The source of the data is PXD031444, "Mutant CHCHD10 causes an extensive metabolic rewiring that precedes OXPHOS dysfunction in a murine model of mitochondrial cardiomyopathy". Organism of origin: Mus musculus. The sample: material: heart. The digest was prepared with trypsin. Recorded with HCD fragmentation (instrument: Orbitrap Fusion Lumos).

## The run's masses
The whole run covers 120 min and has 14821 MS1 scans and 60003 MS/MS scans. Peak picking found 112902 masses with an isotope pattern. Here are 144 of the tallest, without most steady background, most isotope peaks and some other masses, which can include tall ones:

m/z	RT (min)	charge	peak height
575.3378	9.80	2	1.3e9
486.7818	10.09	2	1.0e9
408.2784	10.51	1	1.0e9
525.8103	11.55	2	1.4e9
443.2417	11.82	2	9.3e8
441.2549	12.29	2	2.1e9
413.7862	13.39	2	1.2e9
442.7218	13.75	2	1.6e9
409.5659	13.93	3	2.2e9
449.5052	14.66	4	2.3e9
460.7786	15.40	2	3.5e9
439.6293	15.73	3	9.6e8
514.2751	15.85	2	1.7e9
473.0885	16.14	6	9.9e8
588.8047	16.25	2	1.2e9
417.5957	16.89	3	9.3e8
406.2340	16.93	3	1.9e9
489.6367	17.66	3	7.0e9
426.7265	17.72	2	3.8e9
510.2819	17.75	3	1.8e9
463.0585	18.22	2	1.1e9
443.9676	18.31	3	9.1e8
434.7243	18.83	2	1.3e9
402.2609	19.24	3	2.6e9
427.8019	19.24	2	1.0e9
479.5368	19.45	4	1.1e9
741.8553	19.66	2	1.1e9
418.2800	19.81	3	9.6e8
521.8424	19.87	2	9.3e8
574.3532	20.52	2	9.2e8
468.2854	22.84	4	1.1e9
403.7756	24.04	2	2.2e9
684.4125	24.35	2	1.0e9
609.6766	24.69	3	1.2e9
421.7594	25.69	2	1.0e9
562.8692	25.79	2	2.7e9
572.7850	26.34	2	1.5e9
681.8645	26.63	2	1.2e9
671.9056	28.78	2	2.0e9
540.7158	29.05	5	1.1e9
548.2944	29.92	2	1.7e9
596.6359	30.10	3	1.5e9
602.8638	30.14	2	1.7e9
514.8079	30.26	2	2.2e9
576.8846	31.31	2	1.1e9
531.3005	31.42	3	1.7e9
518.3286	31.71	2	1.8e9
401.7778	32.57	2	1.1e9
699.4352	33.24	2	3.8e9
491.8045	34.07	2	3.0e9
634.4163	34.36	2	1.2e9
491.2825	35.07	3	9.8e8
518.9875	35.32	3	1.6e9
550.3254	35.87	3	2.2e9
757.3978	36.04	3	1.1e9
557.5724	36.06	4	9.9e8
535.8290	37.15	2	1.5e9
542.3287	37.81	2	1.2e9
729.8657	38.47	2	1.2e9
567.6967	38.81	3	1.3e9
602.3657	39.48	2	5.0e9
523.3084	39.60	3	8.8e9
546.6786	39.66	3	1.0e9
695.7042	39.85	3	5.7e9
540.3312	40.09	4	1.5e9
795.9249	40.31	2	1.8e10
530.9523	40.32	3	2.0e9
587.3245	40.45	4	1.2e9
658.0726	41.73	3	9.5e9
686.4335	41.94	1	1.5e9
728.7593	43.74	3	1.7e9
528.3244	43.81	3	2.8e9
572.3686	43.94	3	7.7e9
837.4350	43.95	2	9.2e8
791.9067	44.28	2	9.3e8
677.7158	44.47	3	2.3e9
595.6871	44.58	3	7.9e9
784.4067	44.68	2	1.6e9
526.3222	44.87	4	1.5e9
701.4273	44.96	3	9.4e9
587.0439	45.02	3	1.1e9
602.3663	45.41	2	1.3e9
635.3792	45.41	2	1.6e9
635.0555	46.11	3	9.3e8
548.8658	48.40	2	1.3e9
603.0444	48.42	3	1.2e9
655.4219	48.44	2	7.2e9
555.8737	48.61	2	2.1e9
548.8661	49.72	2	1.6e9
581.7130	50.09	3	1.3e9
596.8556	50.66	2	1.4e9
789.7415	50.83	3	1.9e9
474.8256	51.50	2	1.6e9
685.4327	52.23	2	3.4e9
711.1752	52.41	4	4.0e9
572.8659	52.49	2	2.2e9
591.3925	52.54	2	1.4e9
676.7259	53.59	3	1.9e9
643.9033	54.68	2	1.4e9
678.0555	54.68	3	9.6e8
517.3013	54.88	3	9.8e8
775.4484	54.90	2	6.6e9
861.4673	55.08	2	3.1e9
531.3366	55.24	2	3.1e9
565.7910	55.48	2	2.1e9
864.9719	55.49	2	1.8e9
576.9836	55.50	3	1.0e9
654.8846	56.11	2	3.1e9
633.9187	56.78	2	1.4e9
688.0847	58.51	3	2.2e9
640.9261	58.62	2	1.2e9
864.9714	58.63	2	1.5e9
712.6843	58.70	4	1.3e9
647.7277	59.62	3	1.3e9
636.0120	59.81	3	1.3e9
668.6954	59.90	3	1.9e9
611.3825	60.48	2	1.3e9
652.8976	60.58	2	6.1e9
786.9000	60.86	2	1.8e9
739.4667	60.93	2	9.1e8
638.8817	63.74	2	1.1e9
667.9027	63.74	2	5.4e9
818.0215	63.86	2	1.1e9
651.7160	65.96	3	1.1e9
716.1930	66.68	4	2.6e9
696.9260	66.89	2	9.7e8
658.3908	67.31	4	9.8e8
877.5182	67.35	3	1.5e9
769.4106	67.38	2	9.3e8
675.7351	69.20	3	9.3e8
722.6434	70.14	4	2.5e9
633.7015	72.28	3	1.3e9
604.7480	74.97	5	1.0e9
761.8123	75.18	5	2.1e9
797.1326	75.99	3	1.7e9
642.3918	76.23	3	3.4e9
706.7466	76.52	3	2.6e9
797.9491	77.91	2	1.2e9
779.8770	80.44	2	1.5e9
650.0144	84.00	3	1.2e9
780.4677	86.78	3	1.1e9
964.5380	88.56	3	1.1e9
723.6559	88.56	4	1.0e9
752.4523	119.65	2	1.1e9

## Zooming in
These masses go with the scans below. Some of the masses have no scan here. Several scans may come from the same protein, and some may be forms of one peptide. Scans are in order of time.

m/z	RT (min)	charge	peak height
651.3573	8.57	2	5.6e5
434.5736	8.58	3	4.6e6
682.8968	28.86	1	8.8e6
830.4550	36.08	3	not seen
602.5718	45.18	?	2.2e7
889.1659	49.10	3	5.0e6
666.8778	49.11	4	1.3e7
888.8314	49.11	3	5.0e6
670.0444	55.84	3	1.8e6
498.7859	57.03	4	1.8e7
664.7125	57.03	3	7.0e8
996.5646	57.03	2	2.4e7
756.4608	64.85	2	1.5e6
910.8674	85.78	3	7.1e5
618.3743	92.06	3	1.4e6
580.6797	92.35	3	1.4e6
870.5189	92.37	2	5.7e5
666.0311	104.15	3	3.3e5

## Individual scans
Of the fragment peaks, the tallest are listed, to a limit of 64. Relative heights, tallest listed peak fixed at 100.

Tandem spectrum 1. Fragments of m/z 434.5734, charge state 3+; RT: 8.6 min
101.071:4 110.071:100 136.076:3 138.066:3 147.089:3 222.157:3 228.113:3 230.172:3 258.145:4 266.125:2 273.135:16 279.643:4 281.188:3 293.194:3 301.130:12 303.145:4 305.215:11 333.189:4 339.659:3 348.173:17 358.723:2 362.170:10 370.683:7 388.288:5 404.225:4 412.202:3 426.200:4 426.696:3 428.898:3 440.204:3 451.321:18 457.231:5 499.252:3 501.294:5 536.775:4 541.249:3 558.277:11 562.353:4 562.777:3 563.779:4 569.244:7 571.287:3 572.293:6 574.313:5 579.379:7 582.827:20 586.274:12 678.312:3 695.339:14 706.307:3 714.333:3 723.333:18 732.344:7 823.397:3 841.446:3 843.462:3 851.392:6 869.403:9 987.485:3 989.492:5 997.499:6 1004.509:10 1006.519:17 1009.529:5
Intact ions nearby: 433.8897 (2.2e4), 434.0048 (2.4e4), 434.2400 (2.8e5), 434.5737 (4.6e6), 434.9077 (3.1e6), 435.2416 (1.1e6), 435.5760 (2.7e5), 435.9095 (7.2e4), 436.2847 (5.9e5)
Peak assignments:
101.071 → imm. Q
110.071 → imm. H
136.076 → imm. Y
266.125 → internal-HQ
273.135 → a2
301.130 → b2
305.215 → whole tag
358.723 → y3(2+)
362.170 → b5(2+)
426.200 → b6(2+)
428.898 → precursor-17(3+)
440.204 → b3-17
451.321 → y1
457.231 → b3
501.294 → y5(2+)
558.277 → a4
562.353 → y2-17
569.244 → b4-17
574.313 → y6-17(2+)
579.379 → y2
582.827 → y6(2+)
586.274 → b4
695.339 → a5
706.307 → b5-17
723.333 → b5
823.397 → a6
851.392 → b6
Possible peptides:
1. HYREHQK[TMTpro]	secure

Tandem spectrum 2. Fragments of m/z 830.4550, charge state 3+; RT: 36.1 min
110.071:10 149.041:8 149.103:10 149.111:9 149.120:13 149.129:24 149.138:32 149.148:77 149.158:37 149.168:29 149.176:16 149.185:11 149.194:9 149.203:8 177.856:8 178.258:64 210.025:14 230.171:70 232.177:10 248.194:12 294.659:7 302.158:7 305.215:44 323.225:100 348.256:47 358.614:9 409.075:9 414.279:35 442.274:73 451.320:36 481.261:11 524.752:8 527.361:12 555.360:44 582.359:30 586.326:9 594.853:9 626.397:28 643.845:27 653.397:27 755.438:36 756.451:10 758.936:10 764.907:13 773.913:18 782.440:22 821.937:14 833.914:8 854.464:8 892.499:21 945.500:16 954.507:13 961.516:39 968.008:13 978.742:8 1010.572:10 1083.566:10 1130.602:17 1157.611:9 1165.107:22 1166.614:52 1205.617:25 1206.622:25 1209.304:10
Peak assignments: -
Possible peptides: not identified

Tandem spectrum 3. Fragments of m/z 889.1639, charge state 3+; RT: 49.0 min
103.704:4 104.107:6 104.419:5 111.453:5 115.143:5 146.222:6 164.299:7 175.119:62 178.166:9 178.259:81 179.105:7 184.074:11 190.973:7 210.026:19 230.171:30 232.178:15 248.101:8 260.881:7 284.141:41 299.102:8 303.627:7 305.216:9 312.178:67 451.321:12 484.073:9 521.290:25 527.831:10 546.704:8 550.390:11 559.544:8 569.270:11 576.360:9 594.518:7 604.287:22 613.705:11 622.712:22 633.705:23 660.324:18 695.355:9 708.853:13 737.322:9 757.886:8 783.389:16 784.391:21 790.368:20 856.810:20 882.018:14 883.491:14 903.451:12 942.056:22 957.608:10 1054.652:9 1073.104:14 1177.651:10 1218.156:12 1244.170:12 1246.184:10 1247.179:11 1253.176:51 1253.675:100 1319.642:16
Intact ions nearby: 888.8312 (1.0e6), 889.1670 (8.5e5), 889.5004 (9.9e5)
Peak assignments:
175.119 → y1
305.216 → whole tag
312.178 → y2
521.290 → b2
604.287 → y4
783.389 → b4
790.368 → y5
882.018 → b7(2+)
883.491 → precursor-17(3+)
903.451 → y6
942.056 → y9(2+)
1073.104 → y11(2+)
1177.651 → b11(2+)
1246.184 → b12(2+)
Possible peptides:
1. [TMTpro]-TDFDK[TMTpro]N[Deamidated]K[TMTpro]IWYEHR	probable

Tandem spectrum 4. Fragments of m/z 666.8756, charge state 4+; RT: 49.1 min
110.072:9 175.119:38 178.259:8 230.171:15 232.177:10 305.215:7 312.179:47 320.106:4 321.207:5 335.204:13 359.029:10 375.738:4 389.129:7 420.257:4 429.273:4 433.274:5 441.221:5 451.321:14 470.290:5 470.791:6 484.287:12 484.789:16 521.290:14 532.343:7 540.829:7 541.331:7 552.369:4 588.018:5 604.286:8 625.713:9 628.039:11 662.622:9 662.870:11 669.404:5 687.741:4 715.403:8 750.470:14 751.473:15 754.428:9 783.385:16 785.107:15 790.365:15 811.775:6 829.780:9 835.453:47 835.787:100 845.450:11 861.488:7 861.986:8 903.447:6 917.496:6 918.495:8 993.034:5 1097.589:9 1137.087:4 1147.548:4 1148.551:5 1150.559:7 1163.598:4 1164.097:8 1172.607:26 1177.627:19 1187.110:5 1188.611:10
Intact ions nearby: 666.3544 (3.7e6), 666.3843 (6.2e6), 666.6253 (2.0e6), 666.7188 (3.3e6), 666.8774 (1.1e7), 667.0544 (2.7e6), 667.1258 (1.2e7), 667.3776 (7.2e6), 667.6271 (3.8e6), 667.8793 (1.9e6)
Relative to scan 3, the neutral mass is about 1.00 Da lighter. Recurring here: that scan's b2, b4, y1, y2, y4, y5 and y6.
Peak assignments:
110.072 → imm. H
175.119 → y1
305.215 → whole tag
312.179 → y2
441.221 → y3
521.290 → b2
588.018 → b7(3+)
604.286 → y4
625.713 → b8(3+)
628.039 → y9(3+)
662.622 → precursor-17(4+)
662.870 → precursor-17(4+)+i
687.741 → b9(3+)
715.403 → y11(3+)
783.385 → b4
785.107 → b11(3+)
790.365 → y5
903.447 → y6
Possible peptides:
1. [TMTpro]-TDFDK[TMTpro]NK[TMTpro]IWYEHR	secure

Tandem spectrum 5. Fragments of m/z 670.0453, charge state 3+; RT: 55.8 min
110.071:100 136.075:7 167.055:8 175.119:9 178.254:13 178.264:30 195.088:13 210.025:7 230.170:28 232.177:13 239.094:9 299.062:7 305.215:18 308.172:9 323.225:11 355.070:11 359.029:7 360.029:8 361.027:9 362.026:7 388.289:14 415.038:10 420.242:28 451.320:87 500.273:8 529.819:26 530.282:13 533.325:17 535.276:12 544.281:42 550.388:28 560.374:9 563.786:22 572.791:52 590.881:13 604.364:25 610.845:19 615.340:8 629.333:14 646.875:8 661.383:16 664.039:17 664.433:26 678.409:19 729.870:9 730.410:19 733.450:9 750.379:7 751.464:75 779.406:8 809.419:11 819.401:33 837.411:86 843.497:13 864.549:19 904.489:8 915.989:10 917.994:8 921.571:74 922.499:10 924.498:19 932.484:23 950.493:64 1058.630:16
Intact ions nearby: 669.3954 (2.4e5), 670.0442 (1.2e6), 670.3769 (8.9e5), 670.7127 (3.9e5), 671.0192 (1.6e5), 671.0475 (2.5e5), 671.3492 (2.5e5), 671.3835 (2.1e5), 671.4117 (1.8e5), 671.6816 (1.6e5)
Peak assignments: -
Possible peptides: unknown

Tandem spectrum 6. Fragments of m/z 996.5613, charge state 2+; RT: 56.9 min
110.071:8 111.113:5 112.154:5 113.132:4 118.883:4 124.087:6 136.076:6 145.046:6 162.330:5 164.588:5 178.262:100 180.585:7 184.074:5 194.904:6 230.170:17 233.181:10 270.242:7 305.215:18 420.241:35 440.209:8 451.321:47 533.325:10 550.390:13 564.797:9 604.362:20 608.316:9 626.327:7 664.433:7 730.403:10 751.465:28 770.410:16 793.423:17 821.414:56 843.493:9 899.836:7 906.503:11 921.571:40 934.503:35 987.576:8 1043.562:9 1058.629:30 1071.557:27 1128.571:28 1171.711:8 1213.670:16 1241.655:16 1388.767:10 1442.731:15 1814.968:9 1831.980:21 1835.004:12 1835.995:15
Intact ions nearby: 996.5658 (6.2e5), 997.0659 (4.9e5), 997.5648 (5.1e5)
Peak assignments:
110.071 → imm. H
305.215 → whole tag
420.241 → b1
451.321 → y1
533.325 → b2
550.390 → y2
564.797 → b8(2+)
604.362 → b3
664.433 → y3
730.403 → y11(2+)
751.465 → y4
793.423 → a5
821.414 → b5
906.503 → a6
921.571 → y6
934.503 → b6
1043.562 → a7
1058.629 → y7
1071.557 → b7
1128.571 → b8
1171.711 → y8
1213.670 → a9
1241.655 → b9
1388.767 → y10
1442.731 → b11
Possible peptides:
1. [TMTpro]-DLAGC[Carbamidomethyl]IHGLSNVK[TMTpro]	secure

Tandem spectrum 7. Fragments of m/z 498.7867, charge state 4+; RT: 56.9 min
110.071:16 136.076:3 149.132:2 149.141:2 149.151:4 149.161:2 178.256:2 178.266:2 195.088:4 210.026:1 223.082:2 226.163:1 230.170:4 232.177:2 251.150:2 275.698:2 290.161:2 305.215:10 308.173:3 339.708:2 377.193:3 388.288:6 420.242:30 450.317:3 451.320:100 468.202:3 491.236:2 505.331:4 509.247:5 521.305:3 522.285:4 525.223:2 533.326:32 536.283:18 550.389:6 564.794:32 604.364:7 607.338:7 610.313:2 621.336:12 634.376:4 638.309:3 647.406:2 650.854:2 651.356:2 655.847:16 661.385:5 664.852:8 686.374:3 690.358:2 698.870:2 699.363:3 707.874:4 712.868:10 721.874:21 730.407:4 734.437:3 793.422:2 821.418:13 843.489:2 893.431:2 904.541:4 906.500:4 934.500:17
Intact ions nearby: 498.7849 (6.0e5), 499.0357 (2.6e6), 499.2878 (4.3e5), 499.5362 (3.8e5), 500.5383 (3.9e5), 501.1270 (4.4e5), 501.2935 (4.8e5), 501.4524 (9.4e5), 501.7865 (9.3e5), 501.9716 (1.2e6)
Same neutral mass as scan 6, at another charge and at about the same time. Shared peaks include that scan's b2, b3, b5, b6, b8(2+), y1, y2 and y11(2+).
Peak assignments:
110.071 → imm. H
195.088 → internal-HG
226.163 → y1(2+)
251.150 → internal-IH
275.698 → y2(2+)
305.215 → whole tag
308.173 → internal-IHG
420.242 → b1
451.320 → y1
468.202 → internal-GC[Carbamidomethyl]IH
505.331 → a2
521.305 → y7-17(2+)
533.326 → b2
536.283 → b7(2+)
550.389 → y2
564.794 → b8(2+)
604.364 → b3
621.336 → b9(2+)
647.406 → y3-17
655.847 → b10-18(2+)
661.385 → b4
664.852 → b10(2+)
686.374 → y10-17(2+)
712.868 → b11-18(2+)
721.874 → b11(2+)
730.407 → y11(2+)
734.437 → y4-17
793.422 → a5
821.418 → b5
904.541 → y6-17
906.500 → a6
934.500 → b6
Possible peptides:
1. [TMTpro]-DLAGC[Carbamidomethyl]IHGLSNVK[TMTpro]	secure

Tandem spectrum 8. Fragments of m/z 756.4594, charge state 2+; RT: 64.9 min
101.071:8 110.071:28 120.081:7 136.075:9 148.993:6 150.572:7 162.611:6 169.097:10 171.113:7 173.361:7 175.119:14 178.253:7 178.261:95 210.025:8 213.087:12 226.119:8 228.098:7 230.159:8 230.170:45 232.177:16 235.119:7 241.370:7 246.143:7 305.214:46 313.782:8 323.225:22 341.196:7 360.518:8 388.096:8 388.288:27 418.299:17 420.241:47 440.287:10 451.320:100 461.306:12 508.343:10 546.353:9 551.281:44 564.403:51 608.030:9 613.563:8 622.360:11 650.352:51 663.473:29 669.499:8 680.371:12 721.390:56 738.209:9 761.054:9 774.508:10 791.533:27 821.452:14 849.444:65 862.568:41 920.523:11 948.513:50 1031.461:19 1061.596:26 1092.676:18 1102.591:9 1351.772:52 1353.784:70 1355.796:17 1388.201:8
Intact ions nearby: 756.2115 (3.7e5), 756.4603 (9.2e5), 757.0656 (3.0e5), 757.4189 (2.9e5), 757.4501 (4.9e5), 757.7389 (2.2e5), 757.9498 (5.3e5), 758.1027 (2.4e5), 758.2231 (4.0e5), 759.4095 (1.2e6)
Peak assignments:
101.071 → imm. Q
171.113 → internal-VA
305.214 → whole tag
420.241 → b1
451.320 → y1
551.281 → b2
564.403 → y2
622.360 → a3
650.352 → b3
663.473 → y3
721.390 → b4
774.508 → y4-17
791.533 → y4
821.452 → a5
849.444 → b5
862.568 → y5
920.523 → a6
948.513 → b6
1061.596 → b7
1092.676 → y7
Possible peptides:
1. [TMTpro]-DMVAQVLK[TMTpro]	secure

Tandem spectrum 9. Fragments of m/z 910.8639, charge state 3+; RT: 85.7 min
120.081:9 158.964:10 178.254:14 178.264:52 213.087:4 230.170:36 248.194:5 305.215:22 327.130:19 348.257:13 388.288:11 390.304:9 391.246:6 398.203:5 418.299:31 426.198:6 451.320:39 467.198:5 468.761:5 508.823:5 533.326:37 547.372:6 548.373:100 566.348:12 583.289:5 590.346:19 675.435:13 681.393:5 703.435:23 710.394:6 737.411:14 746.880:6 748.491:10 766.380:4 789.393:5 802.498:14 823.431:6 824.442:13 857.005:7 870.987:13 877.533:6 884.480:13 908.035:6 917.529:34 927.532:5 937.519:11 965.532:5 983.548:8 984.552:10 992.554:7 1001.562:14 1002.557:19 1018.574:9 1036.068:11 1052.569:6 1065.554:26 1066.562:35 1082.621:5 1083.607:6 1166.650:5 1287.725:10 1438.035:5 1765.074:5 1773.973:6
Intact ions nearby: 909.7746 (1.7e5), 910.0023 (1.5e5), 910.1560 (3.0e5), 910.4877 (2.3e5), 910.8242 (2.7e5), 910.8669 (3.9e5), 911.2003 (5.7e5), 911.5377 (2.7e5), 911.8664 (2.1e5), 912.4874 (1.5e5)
Peak assignments: -
Possible peptides: no reliable match
Part of the spectrum fits: [TMTpro]-GM[Oxidation]SLNLEPDNVGVVVFGNDK[TMTpro] [z=3] - y1 451.320, y2 566.348, y4 737.411, b5 823.431, y5 884.480, y6 983.548, b7 1065.554, y7 1082.621

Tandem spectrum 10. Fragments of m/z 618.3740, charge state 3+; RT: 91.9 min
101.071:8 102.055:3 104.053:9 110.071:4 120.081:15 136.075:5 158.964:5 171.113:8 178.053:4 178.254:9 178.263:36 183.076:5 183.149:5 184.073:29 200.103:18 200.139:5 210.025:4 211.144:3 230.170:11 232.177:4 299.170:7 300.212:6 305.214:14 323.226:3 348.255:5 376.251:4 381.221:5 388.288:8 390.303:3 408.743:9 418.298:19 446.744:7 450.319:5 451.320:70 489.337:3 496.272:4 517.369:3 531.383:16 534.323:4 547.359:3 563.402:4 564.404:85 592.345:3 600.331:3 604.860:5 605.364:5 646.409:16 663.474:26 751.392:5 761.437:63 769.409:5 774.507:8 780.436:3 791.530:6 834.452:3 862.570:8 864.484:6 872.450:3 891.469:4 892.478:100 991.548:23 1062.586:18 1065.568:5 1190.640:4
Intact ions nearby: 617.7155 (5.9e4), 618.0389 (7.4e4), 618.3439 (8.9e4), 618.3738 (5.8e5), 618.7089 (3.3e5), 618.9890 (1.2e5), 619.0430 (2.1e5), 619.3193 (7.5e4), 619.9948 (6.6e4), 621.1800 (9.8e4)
Against scan 8, this peptide measures about 341.20 Da heavier. Recurring here: scan 8's y1, y2, y3, y4 and y5. Shifted by that mass: that scan's b1 to 761.437 (b4 here), b2 to 892.478 (b5 here), b3 to 991.548 (b6 here), b4 to 1062.586 (b7 here), b5 to 1190.640 (b8 here).
Peak assignments:
101.071 → imm. Q
104.053 → imm. M
171.113 → internal-VA
200.103 → internal-AQ
299.170 → internal-VAQ
305.214 → whole tag
390.303 → a1
418.298 → b1
451.320 → y1
531.383 → b2
564.404 → y2
646.409 → b3
663.474 → y3
761.437 → b4
774.507 → y4-17
791.530 → y4
862.570 → y5
864.484 → a5
892.478 → b5
991.548 → b6
1062.586 → b7
1190.640 → b8
Possible peptides:
1. [TMTpro]-LIDDMVAQVLK[TMTpro]	secure

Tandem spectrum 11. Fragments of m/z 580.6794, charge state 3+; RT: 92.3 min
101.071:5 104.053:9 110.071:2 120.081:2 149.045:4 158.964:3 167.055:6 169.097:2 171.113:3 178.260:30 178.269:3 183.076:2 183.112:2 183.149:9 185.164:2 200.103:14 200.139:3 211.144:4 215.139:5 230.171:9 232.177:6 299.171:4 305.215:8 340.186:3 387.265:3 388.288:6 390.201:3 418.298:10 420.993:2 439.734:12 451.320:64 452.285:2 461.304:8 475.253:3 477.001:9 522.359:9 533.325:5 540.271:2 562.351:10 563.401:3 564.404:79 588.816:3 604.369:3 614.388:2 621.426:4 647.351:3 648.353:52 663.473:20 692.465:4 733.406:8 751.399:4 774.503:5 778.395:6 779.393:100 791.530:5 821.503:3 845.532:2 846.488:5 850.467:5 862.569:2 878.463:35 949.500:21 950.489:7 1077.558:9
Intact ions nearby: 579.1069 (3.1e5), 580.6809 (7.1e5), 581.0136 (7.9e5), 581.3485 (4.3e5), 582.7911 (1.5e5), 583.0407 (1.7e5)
Against scan 10, the neutral mass is about 113.08 Da lighter. The peaks in common include scan 10's b1, y1, y2, y3, y4 and y5. Shifted by that mass: scan 10's b3 to 533.325 (b2 here), b4 to 648.353 (b3 here), b5 to 779.393 (b4 here), b6 to 878.463 (b5 here), b7 to 949.500 (b6 here).
Peak assignments:
101.071 → imm. Q
104.053 → imm. M
171.113 → internal-VA
200.103 → internal-AQ
299.171 → internal-VAQ
305.215 → whole tag
418.298 → b1
451.320 → y1
533.325 → b2
564.404 → y2
648.353 → b3
663.473 → y3
751.399 → a4
774.503 → y4-17
779.393 → b4
791.530 → y4
850.467 → a5
862.569 → y5
878.463 → b5
949.500 → b6
1077.558 → b7
Possible peptides:
1. [TMTpro]-IDDMVAQVLK[TMTpro]	secure

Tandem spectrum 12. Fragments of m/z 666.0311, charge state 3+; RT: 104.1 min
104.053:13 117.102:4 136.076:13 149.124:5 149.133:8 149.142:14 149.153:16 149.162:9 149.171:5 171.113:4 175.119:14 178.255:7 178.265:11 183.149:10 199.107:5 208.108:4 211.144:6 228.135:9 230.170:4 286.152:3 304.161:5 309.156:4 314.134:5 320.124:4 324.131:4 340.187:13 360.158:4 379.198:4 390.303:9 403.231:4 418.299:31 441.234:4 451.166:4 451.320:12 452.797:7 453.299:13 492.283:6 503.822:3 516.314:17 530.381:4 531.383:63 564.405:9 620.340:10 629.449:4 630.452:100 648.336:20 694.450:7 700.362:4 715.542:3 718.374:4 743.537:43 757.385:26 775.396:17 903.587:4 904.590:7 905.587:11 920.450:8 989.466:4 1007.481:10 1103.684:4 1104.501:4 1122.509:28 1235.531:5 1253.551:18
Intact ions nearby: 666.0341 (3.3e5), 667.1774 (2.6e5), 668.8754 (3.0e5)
Peak assignments: -
Possible peptides: no confident match

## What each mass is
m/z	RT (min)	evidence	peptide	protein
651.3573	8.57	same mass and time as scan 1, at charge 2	HYREHQK[TMTpro]	Idh2
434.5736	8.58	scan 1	HYREHQK[TMTpro]	Idh2
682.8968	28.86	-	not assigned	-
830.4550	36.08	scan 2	not assigned	-
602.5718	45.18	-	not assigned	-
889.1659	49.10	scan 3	[TMTpro]-TDFDK[TMTpro]N[Deamidated]K[TMTpro]IWYEHR	Idh2
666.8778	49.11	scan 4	[TMTpro]-TDFDK[TMTpro]NK[TMTpro]IWYEHR	Idh2
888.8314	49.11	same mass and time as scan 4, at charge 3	[TMTpro]-TDFDK[TMTpro]NK[TMTpro]IWYEHR	Idh2
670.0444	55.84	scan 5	not assigned	-
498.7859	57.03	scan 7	[TMTpro]-DLAGC[Carbamidomethyl]IHGLSNVK[TMTpro]	Idh2
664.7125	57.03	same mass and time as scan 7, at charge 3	[TMTpro]-DLAGC[Carbamidomethyl]IHGLSNVK[TMTpro]	Idh2
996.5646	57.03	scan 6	[TMTpro]-DLAGC[Carbamidomethyl]IHGLSNVK[TMTpro]	Idh2
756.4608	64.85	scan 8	[TMTpro]-DMVAQVLK[TMTpro]	Idh2
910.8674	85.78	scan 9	not assigned	-
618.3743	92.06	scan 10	[TMTpro]-LIDDMVAQVLK[TMTpro]	Idh2
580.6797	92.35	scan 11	[TMTpro]-IDDMVAQVLK[TMTpro]	Idh2
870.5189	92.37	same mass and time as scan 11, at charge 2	[TMTpro]-IDDMVAQVLK[TMTpro]	Idh2
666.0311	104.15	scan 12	not assigned	-

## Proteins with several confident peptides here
- Scans 1, 3, 4, 6, 7, 8, 10 and 11: 6 peptides of Isocitrate dehydrogenase [NADP], mitochondrial (Idh2, P54071). These scans cover residues 276-299, 354-360 and 414-426 of its 452 residues.